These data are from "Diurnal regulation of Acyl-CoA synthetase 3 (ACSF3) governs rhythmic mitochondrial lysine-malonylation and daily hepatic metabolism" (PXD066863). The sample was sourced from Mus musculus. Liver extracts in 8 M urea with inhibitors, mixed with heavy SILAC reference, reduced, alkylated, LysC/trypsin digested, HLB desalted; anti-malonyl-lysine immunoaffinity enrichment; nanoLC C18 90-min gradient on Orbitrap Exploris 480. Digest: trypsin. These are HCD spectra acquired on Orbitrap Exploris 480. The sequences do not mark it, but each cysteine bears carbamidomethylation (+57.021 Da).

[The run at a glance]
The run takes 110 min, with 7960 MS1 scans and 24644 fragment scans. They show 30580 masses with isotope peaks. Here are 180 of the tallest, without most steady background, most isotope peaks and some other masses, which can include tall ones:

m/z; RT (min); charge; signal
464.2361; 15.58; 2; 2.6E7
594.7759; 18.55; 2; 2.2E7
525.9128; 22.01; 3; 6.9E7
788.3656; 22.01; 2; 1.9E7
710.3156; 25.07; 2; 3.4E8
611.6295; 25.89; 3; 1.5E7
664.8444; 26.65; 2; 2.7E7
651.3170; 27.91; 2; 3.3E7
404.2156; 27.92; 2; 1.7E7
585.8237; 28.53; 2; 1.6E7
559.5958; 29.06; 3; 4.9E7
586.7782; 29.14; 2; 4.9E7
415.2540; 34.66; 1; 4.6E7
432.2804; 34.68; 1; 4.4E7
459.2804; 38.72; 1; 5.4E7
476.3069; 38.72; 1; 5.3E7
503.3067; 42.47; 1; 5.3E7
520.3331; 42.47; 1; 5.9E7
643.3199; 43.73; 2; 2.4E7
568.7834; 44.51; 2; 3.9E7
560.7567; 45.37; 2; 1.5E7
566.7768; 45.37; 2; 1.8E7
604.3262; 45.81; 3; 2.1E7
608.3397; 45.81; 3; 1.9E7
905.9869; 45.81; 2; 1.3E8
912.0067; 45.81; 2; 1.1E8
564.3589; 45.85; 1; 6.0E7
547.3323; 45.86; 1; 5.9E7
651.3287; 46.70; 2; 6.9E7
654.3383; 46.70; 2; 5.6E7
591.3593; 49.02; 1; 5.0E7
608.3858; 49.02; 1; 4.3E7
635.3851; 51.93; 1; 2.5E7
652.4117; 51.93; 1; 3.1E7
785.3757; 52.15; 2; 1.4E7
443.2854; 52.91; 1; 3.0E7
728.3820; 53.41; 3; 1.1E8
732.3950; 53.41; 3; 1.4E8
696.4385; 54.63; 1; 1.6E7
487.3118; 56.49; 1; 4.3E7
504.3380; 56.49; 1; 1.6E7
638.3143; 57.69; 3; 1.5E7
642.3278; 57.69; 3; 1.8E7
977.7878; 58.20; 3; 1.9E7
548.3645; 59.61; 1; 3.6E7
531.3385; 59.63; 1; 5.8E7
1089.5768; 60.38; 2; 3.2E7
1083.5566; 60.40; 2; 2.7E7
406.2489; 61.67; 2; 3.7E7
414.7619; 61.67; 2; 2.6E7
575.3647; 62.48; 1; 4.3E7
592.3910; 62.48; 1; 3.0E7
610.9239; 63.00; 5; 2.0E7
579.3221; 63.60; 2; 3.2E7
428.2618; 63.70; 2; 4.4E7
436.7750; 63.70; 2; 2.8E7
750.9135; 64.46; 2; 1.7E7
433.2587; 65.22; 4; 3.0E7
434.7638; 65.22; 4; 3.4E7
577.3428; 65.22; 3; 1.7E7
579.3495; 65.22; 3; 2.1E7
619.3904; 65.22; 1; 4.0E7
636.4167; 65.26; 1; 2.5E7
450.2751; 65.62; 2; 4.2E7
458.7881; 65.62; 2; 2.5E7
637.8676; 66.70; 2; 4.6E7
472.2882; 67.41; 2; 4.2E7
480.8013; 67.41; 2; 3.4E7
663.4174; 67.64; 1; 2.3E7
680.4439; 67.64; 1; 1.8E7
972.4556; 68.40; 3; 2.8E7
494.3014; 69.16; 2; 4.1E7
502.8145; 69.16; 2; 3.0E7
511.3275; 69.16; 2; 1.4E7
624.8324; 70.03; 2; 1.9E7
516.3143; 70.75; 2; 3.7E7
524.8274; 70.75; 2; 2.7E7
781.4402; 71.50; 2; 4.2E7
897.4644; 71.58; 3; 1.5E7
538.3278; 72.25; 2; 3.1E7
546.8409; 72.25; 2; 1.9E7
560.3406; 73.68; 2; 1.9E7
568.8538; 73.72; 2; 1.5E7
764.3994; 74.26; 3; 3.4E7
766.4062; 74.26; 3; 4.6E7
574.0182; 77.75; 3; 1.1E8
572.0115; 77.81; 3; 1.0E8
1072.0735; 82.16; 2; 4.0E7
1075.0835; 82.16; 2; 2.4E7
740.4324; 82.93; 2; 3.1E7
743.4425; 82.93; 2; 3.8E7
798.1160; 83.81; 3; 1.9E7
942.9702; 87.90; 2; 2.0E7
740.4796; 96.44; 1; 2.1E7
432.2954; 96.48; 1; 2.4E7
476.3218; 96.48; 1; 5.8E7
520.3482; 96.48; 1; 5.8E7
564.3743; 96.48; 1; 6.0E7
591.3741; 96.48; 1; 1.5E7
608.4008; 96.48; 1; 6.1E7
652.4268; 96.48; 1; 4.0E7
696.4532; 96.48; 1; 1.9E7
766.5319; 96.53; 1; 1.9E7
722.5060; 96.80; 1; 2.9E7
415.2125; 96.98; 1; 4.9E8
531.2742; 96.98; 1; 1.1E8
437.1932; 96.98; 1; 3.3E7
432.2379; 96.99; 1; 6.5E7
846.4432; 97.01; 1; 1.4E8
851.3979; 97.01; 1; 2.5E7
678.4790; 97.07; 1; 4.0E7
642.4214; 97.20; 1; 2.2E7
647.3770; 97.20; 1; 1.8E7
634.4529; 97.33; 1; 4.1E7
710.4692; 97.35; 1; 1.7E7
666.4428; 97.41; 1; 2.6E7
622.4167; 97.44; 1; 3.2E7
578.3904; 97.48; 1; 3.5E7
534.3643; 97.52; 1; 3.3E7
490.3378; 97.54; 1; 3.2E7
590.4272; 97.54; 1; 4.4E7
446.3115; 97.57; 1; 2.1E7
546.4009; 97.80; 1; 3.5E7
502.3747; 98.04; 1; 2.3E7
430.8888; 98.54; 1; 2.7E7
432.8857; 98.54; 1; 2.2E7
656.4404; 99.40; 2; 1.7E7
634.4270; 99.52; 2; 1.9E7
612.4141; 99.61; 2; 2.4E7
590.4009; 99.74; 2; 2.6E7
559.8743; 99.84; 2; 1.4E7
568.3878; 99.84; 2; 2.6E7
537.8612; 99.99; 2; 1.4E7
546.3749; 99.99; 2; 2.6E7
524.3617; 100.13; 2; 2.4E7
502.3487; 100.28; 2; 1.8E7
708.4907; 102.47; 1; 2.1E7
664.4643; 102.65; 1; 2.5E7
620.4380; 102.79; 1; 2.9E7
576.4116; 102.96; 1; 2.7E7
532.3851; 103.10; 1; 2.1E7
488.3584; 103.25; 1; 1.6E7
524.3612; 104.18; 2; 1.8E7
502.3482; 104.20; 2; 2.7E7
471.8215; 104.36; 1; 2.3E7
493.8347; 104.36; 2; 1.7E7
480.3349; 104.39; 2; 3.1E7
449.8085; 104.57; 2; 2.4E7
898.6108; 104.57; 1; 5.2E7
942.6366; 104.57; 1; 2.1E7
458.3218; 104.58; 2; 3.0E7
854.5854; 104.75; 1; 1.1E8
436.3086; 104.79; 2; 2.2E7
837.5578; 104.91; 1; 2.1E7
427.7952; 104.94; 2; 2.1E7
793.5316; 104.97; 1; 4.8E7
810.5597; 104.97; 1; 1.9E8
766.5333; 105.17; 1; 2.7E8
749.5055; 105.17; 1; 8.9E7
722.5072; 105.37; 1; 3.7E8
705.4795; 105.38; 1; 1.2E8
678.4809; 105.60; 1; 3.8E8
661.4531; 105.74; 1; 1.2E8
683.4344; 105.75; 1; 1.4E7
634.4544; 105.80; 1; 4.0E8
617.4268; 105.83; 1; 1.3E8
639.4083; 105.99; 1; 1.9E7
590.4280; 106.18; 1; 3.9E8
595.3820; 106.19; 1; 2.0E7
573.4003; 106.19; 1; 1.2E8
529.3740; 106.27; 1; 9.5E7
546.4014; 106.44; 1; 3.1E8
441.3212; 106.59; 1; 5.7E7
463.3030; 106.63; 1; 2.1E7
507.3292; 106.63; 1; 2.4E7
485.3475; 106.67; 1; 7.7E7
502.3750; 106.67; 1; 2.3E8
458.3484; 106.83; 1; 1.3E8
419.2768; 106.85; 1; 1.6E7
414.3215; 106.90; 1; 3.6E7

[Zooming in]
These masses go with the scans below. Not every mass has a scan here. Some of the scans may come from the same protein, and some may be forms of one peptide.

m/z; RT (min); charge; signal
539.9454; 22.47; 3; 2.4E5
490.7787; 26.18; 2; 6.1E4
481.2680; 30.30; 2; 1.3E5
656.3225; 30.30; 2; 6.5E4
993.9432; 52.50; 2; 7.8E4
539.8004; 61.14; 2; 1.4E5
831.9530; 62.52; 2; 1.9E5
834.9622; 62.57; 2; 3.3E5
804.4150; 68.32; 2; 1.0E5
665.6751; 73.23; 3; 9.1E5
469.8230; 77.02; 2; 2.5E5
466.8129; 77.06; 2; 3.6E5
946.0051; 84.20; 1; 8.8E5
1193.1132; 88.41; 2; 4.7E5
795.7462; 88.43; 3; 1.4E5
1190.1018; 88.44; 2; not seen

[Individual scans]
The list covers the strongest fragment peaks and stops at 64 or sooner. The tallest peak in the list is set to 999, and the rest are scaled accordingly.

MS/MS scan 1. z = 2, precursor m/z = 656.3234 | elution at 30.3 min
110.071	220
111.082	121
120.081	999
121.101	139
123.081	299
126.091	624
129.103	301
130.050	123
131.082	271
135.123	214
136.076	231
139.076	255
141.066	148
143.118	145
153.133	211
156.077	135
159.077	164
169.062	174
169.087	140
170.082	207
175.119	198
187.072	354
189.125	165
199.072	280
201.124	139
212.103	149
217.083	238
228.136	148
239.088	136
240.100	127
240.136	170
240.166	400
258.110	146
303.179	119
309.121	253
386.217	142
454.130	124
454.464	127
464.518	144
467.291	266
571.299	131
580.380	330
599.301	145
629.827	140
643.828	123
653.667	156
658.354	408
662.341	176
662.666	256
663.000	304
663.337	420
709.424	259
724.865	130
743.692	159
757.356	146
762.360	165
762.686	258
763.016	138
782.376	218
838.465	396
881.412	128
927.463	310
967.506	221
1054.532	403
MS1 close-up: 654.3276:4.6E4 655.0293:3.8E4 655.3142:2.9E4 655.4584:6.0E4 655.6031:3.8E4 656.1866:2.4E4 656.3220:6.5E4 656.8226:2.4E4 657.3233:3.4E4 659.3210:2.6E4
Call: EGASEEEINLSK(+6)
P(correct): 0.99
Peak labels:
1054.532,y9
240.166,y2
838.465,y7
187.072,b2
580.380,y5
467.291,y4
709.424,y6
967.506,y8
135.123,y1-18
153.133,y1
169.062,b2-18
159.077,a2
258.110,b3
240.100,b3-18

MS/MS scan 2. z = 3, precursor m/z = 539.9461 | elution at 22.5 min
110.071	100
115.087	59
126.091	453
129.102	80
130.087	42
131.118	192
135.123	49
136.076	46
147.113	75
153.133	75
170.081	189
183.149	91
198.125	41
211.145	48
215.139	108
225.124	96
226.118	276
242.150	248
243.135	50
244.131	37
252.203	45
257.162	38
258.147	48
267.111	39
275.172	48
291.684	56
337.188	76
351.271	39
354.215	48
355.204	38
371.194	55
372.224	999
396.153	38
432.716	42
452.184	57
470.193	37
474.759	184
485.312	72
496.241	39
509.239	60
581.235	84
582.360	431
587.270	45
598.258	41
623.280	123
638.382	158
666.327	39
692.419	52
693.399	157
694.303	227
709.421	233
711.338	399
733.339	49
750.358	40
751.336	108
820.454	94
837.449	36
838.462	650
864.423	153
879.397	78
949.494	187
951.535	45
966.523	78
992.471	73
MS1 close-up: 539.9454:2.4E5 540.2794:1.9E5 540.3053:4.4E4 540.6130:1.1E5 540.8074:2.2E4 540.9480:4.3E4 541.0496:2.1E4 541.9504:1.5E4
Call: IEEHNAK(mal)QPLPQK
P(correct): 0.99
Peak labels:
372.224,y3
582.360,y5
693.399,y6-17
623.280,b5
215.139,a2
110.071,H immonium
225.124,b2-18
129.102,y1-18
147.113,y1
485.312,y4
509.239,b4
291.684,y5^2
243.135,b2
275.172,y2
258.147,y2-17
354.215,y3-18
130.087,y1-17
257.162,y2-18
396.153,int(EEH)

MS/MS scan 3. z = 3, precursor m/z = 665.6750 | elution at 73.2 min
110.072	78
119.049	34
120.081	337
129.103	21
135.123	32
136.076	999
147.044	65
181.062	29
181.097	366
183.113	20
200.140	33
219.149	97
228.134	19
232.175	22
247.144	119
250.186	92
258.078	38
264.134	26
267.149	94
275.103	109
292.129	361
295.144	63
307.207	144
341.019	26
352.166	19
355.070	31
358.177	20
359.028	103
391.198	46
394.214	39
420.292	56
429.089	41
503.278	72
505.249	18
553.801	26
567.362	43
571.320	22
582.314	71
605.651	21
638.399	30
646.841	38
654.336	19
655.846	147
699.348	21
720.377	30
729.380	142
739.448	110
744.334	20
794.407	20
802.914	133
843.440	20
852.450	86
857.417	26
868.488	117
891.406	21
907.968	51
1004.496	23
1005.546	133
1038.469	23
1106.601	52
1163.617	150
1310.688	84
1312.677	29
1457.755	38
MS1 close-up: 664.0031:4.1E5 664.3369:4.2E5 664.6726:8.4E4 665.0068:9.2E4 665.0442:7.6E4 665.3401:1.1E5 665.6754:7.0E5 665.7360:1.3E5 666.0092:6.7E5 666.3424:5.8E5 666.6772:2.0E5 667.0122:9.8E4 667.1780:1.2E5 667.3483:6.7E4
Call: YQVFFFGTHETAFLGPK(+6)
P(correct): 0.99
Peak labels:
136.076,Y immonium
292.129,b2
120.081,F immonium
1163.617,y11
655.846,y12^2
307.207,y3
729.380,y13^2
802.914,y14^2
1005.546,y9
247.144,int(VF)
868.488,y8
739.448,y7
275.103,b2-17
219.149,int(VF-28)
267.149,int(FF-28)
250.186,y2
852.450,y15^2
1310.688,y12
110.072,H immonium
503.278,y9^2
582.314,y11^2
295.144,int(FF)
420.292,y4
1106.601,y10
907.968,y16-17^2
391.198,b3
567.362,y5
394.214,int(VFF)
646.841,y12-18^2
1457.755,y13
200.140,int(QV-28)
135.123,y1-18
638.399,y6
720.377,y13-18^2
264.134,a2
553.801,y10^2
232.175,y2-18
843.440,y15-18^2
794.407,y14-17^2
352.166,int(FFG)
228.134,int(QV)

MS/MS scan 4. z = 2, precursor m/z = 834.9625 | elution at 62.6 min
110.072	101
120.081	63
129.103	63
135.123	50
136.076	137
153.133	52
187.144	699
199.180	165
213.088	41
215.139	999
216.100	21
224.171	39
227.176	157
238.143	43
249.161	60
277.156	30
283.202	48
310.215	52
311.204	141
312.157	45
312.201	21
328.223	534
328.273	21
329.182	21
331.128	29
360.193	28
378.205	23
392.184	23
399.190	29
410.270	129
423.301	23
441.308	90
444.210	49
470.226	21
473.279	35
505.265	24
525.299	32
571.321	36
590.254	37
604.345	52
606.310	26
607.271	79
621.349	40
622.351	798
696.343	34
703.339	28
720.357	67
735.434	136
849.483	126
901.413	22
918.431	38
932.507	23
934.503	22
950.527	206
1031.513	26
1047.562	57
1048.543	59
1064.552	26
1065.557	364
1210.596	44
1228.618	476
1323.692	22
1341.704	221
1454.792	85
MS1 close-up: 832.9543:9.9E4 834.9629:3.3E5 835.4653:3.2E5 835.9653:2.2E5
Call: TIILYDTNLPDVSAK(+6)
P(correct): 0.99
Peak labels:
215.139,b2
622.351,y6
187.144,a2
328.223,b3
1228.618,y11
1065.557,y10
1341.704,y12
950.527,y9
199.180,int(II-28)
227.176,int(II)
311.204,y3
136.076,Y immonium
735.434,y7
410.270,y4
849.483,y8
441.308,b4
1454.792,y13
249.161,int(LY-28)
1048.543,y10-17
1047.562,b9
310.215,b3-18
604.345,y6-18
153.133,y1
135.123,y1-18
444.210,int(DTNL)
312.157,int(PDV)
1210.596,y11-18
213.088,int(PD)
224.171,y2
525.299,y5
277.156,int(LY)
331.128,int(DTN)
399.190,int(PDVS)
505.265,int(ILYD)
932.507,y9-18
392.184,int(LYD)
423.301,b4-18
934.503,b8
1323.692,y12-18
470.226,int(PDVSA)
216.100,int(TN)
329.182,int(TNL)

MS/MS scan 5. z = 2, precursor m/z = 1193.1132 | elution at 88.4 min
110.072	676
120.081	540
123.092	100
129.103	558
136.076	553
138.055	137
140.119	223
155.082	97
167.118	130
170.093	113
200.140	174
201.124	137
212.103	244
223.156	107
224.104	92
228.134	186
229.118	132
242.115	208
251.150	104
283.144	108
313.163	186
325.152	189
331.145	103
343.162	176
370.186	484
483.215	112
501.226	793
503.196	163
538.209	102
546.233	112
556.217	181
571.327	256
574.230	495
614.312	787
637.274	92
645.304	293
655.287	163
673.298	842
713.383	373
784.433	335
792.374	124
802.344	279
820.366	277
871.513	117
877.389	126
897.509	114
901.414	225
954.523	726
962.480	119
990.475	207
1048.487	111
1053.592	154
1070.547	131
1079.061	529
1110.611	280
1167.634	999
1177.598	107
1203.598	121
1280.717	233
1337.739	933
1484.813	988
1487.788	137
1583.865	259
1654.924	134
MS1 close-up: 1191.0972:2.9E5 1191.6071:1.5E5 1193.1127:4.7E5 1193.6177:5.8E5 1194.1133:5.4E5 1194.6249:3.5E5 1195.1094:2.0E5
Call: VEPGSTCAVFGLGGVGLAVIMGCK(+6)
P(correct): 0.99
Peak labels:
1167.634,y12
1484.813,y15
1337.739,y14
501.226,y4
614.312,y5
954.523,y9
120.081,F immonium
1079.061,y22^2
574.230,int(PGSTCA)
370.186,y3
713.383,y6
1110.611,y11
802.344,b8
1583.865,y16
1280.717,y13
901.414,b9
242.115,int(PGS)
228.134,int(GLG)
313.163,y2
343.162,int(PGST)
503.196,int(PGSTC)
1053.592,y10
201.124,a2
1654.924,y17
229.118,b2
1070.547,y22-17^2
897.509,y8
483.215,y4-18
1048.487,b10
331.145,int(CAV)
155.082,int(PG)
224.104,int(PGS-18)

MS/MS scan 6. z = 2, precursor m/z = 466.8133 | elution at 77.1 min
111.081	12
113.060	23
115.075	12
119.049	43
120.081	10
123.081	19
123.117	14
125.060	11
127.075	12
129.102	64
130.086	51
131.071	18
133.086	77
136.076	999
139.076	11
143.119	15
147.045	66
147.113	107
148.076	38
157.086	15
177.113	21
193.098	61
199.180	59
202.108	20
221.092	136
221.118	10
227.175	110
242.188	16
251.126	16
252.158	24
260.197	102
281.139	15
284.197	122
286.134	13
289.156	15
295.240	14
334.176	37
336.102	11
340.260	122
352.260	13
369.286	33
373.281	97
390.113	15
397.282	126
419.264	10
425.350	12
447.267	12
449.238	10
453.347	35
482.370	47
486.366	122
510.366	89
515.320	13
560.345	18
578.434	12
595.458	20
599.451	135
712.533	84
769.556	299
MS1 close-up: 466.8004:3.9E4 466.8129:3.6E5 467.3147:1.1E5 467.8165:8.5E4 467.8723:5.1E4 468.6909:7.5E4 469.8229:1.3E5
Call: YGLLLLLK
P(correct): 0.99
Peak labels:
136.076,Y immonium
769.556,y7
221.092,b2
599.451,y5
397.282,int(GLLL)
340.260,int(LLL)
486.366,y4
284.197,int(GLL)
227.175,int(LL)
147.113,y1
260.197,y2
373.281,y3
712.533,y6
129.102,y1-18
193.098,a2
199.180,int(LL-28)
130.086,y1-17
334.176,b3
453.347,int(LLLL)
560.345,b5
242.188,y2-18

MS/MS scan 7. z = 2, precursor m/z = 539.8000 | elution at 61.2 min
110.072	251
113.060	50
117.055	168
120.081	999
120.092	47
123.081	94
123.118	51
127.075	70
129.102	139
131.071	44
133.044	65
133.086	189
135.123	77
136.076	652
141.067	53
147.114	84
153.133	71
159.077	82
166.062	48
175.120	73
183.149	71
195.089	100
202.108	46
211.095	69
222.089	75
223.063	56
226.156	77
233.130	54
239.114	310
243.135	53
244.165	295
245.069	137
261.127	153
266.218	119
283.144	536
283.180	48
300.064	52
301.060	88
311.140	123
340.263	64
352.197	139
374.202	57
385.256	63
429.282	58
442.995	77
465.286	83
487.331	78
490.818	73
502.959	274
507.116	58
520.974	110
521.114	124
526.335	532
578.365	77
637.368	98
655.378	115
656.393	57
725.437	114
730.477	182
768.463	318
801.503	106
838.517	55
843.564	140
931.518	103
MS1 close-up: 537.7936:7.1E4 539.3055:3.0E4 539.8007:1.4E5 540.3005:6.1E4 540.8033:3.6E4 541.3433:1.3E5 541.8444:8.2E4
Call: FYLEPYLK(+6)
P(correct): 0.99
Peak labels:
120.081,F immonium
136.076,Y immonium
283.144,a2
526.335,y4
768.463,y6
311.140,b2
266.218,y2
655.378,y5
931.518,y7
637.368,y5-18
135.123,y1-18
153.133,y1
429.282,y3
243.135,int(LE)

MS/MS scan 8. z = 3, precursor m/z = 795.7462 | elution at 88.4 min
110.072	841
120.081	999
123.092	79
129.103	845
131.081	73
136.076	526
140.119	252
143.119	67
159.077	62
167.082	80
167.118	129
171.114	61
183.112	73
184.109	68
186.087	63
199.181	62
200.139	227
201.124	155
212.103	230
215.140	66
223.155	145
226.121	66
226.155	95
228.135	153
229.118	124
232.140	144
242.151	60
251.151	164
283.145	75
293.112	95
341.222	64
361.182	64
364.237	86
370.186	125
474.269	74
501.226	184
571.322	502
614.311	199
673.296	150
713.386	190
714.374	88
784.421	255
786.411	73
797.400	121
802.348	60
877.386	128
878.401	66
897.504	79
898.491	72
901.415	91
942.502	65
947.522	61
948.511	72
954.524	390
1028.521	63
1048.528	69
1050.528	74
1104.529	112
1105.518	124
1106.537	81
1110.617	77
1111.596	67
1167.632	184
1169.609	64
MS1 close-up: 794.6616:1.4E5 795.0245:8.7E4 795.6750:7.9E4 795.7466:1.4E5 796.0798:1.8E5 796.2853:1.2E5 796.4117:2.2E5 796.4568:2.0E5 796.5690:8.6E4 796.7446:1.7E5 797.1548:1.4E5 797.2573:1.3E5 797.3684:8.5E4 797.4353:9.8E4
Same neutral mass as scan 5, in a different charge state and at about the same time. Recurring here: that scan's y3, y4, y5, y6, y8, y9, y11 and y12.
Call: VEPGSTCAVFGLGGVGLAVIMGCK(+6)
P(correct): 0.90
Peak labels:
120.081,F immonium
954.524,y9
784.421,y7
614.311,y5
713.386,y6
1167.632,y12
501.226,y4
201.124,a2
228.135,int(GLG)
370.186,y3
1105.518,b11
229.118,b2
901.415,b9
897.504,y8
1110.617,y11
341.222,int(VGLA)
802.348,b8
242.151,int(GLA)

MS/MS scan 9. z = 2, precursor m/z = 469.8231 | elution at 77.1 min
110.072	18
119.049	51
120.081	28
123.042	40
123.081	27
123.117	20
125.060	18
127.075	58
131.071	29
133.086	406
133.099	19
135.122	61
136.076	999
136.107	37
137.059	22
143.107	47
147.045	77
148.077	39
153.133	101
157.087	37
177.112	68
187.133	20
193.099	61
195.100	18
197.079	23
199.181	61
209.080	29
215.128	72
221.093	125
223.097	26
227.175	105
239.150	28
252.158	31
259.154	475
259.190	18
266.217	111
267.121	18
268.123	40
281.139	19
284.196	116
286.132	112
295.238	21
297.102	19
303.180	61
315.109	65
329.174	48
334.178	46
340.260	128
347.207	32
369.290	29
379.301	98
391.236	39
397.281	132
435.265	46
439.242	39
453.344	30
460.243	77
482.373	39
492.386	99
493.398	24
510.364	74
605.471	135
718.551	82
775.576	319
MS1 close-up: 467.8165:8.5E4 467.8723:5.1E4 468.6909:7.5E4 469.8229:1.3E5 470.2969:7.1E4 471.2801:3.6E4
Compared with scan 6, this peptide measures about 6.02 Da heavier. Recurring here: that scan's b2 and b3. Shifted by that mass: that scan's y1 to 153.133, y2 to 266.217, y3 to 379.301, y4 to 492.386, y5 to 605.471.
Call: YGLLLLLK(+6)
P(correct): 0.99
Peak labels:
136.076,Y immonium
775.576,y7
605.471,y5
397.281,int(GLLL)
340.260,int(LLL)
221.093,b2
284.196,int(GLL)
266.217,y2
227.175,int(LL)
153.133,y1
492.386,y4
379.301,y3
718.551,y6
135.122,y1-18
193.099,a2
199.181,int(LL-28)
334.178,b3
136.107,y1-17
453.344,int(LLLL)

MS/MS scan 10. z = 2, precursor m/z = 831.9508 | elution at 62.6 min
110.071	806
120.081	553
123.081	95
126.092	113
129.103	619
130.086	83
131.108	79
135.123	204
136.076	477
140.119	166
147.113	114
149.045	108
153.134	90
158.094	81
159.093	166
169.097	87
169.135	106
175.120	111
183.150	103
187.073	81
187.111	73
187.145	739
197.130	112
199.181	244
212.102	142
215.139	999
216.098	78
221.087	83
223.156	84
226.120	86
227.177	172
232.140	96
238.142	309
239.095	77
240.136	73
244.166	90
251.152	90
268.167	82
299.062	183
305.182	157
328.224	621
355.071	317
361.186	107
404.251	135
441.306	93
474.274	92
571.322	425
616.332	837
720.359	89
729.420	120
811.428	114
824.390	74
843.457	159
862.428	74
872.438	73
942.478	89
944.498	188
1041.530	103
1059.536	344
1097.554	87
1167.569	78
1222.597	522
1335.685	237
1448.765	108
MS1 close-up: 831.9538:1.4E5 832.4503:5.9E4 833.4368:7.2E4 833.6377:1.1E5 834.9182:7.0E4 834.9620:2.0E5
Against scan 4, this peptide measures about 6.02 Da lighter. Recurring here: scan 4's b2, b3 and b4. Shifted by that mass: that scan's y1 to 147.113, y3 to 305.182, y4 to 404.251, y6 to 616.332, y7 to 729.420.
Call: TIILYDTNLPDVSAK
P(correct): 0.99
Peak labels:
215.139,b2
616.332,y6
187.145,a2
328.224,b3
129.103,y1-18
1222.597,y11
136.076,Y immonium
1059.536,y10
199.181,int(II-28)
1335.685,y12
944.498,y9
227.177,int(II)
843.457,y8
305.182,y3
404.251,y4
729.420,y7
147.113,y1
197.130,b2-18
1448.765,y13
1041.530,y10-18
441.306,b4
130.086,y1-17
216.098,int(TN)

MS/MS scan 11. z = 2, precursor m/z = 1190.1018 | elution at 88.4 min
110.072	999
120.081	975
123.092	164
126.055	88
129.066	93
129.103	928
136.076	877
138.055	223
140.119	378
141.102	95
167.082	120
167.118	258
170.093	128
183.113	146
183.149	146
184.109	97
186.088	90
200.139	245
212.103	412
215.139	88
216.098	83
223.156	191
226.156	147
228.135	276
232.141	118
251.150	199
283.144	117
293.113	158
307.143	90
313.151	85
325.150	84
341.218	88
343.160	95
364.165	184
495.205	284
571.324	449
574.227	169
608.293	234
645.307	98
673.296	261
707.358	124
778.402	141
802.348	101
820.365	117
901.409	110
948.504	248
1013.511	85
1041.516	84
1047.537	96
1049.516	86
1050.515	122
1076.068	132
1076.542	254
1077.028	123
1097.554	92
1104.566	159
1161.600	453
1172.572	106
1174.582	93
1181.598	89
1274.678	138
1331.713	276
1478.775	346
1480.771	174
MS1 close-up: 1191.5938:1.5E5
Against scan 5, this peptide measures about 6.02 Da lighter. Recurring here: scan 5's b8 and b9. Shifted by that mass: that scan's y2 to 307.143, y3 to 364.165, y4 to 495.205, y5 to 608.293, y6 to 707.358.
Call: VEPGSTCAVFGLGGVGLAVIMGCK
P(correct): 0.99
Peak labels:
120.081,F immonium
129.103,y1-18
1161.600,y12
1478.775,y15
495.205,y4
228.135,int(GLG)
1331.713,y14
948.504,y9
608.293,y5
364.165,y3
574.227,int(PGSTCA)
778.402,y7
1274.678,y13
707.358,y6
901.409,b9
802.348,b8
343.160,int(PGST)
307.143,y2
1181.598,precursor-17^2
341.218,int(VGLA)

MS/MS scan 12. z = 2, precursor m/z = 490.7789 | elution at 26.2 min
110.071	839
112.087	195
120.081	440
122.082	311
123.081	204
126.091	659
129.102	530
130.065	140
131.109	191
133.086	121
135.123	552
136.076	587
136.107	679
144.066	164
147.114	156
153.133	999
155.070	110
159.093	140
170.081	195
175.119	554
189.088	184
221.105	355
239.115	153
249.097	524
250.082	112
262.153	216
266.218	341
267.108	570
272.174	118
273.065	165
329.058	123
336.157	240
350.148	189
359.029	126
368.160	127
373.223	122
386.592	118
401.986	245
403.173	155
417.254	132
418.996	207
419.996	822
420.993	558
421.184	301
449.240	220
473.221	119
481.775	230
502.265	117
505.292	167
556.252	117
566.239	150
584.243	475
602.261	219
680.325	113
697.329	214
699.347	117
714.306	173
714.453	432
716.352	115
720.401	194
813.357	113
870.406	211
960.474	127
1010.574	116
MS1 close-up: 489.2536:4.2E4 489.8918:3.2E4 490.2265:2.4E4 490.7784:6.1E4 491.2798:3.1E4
Call: EHTAYLIK(+6)
P(correct): 0.99
Peak labels:
153.133,y1
110.071,H immonium
136.107,y1-17
136.076,Y immonium
267.108,b2
135.123,y1-18
249.097,b2-18
584.243,b5-18
714.453,y6
266.218,y2
421.184,b4-18
336.157,int(TAY)
481.775,precursor-18^2
449.240,int(TAYL)
602.261,b5
697.329,b6-18
350.148,b3-18
239.115,a2
417.254,y7-18^2
368.160,b3

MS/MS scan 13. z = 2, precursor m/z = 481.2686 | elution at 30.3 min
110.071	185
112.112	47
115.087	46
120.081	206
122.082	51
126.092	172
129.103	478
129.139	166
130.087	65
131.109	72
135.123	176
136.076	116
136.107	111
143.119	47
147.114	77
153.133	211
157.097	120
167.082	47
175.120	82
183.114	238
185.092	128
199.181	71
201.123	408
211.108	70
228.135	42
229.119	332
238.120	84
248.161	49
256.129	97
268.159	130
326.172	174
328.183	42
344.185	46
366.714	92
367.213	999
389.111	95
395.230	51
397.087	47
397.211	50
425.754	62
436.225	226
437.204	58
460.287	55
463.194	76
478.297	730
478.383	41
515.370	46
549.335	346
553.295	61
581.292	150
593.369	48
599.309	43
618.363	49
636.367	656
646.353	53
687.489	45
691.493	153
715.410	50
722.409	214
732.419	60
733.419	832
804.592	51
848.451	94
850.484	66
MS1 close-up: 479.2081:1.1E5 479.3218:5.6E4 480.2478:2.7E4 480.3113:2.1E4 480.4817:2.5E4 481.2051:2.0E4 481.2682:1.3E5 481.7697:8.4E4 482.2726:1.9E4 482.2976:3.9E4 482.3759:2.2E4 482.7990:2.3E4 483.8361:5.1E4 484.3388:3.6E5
Call: IDPSAPLDK(+6)
P(correct): 0.99
Peak labels:
367.213,y7^2
733.419,y7
478.297,y4
636.367,y6
201.123,a2
549.335,y5
229.119,b2
153.133,y1
135.123,y1-18
326.172,b3
581.292,b6
268.159,y2
185.092,int(PS)
157.097,int(PS-28)
136.107,y1-17
256.129,int(PSA)
848.451,y8
238.120,int(PSA-18)
211.108,b2-18
553.295,a6
460.287,y4-18
397.211,int(APLD)
715.410,y7-18
167.082,int(PS-18)

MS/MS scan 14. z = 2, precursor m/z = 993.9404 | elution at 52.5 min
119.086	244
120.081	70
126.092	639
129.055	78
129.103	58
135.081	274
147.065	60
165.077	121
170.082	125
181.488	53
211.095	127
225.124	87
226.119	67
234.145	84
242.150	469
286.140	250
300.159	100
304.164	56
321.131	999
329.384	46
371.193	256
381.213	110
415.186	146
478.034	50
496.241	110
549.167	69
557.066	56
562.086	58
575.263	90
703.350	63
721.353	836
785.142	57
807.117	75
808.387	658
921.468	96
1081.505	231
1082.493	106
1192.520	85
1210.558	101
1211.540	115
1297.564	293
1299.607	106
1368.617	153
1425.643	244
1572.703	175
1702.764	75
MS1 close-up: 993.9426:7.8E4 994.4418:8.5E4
Call: AK(mal)EFGASECISPQDFSK
P(correct): 0.99
Peak labels:
721.353,y6
808.387,y7
1297.564,y11
286.140,b2
1425.643,y13
1081.505,y9
1572.703,y14
1368.617,y12
415.186,b3
496.241,y4
381.213,y3
1210.558,y10
921.468,y8
1192.520,y10-18
234.145,y2
120.081,F immonium
226.119,int(PQ)
703.350,y6-18
129.103,y1-18

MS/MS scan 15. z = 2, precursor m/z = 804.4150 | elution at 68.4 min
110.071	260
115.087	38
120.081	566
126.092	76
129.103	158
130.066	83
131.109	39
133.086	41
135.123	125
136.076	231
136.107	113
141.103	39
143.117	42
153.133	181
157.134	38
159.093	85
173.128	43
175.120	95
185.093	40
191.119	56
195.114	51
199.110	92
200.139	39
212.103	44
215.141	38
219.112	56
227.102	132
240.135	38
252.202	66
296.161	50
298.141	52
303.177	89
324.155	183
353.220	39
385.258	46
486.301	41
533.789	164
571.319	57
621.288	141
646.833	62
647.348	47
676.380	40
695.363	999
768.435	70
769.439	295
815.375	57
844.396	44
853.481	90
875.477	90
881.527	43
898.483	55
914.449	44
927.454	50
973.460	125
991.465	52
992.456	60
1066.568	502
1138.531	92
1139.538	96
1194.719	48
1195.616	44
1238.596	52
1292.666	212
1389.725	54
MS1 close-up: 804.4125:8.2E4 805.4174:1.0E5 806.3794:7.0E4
Call: FAPPEPAEPWSFVK(+6)
P(correct): 0.99
Peak labels:
695.363,y12^2
120.081,F immonium
1066.568,y9
769.439,y6
1292.666,y11
324.155,int(PPE)
153.133,y1
533.789,y9^2
621.288,int(PPEPAE)
227.102,int(PE)
135.123,y1-18
136.107,y1-17
199.110,int(PE-28)
159.093,W immonium
252.202,y2
646.833,y11^2
219.112,b2
191.119,a2
898.483,y7
1389.725,y12
298.141,int(EPA)
195.114,int(PP)
1195.616,y10
486.301,y4

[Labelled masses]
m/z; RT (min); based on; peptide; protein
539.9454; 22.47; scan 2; IEEHNAK(mal)QPLPQK; Khk
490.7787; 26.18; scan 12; EHTAYLIK(+6); Uqcrc1
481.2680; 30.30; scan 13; IDPSAPLDK(+6); Adh5
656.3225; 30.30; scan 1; EGASEEEINLSK(+6); Ces1 (or a close relative)
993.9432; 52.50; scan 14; AK(mal)EFGASECISPQDFSK; Adh5
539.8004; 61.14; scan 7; FYLEPYLK(+6); Uqcrb
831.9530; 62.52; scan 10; TIILYDTNLPDVSAK; Khk
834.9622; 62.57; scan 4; TIILYDTNLPDVSAK(+6); Khk
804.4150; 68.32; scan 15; FAPPEPAEPWSFVK(+6); Ces1
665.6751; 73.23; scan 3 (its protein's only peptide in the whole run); YQVFFFGTHETAFLGPK(+6); Hdgf (rests on one peptide)
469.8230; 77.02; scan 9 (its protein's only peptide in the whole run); YGLLLLLK(+6); Cyp2c70 (or a close relative) (rests on one peptide)
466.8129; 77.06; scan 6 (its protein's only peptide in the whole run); YGLLLLLK; Cyp2c70 (or a close relative) (rests on one peptide)
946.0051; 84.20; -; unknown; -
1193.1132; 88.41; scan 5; VEPGSTCAVFGLGGVGLAVIMGCK(+6); Adh5
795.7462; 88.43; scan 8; VEPGSTCAVFGLGGVGLAVIMGCK(+6); Adh5
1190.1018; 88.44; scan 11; VEPGSTCAVFGLGGVGLAVIMGCK; Adh5

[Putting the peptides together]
- Scans 1 and 15: 2 peptides of Liver carboxylesterase 1 (Ces1, Q8VCC2). These scans cover residues 65-78 and 481-492 of its 565 residues. 1 of the peptides could also come from a close relative.
- Scans 2, 4 and 10: 2 peptides of Ketohexokinase (Khk, P97328). These scans cover residues 109-123 and 153-165 of its 298 residues.
- Scans 5, 8, 11, 13 and 14: 3 peptides of Alcohol dehydrogenase class-3 (Adh5, P28474). These scans cover residues 160-168, 189-212 and 232-248 of its 374 residues.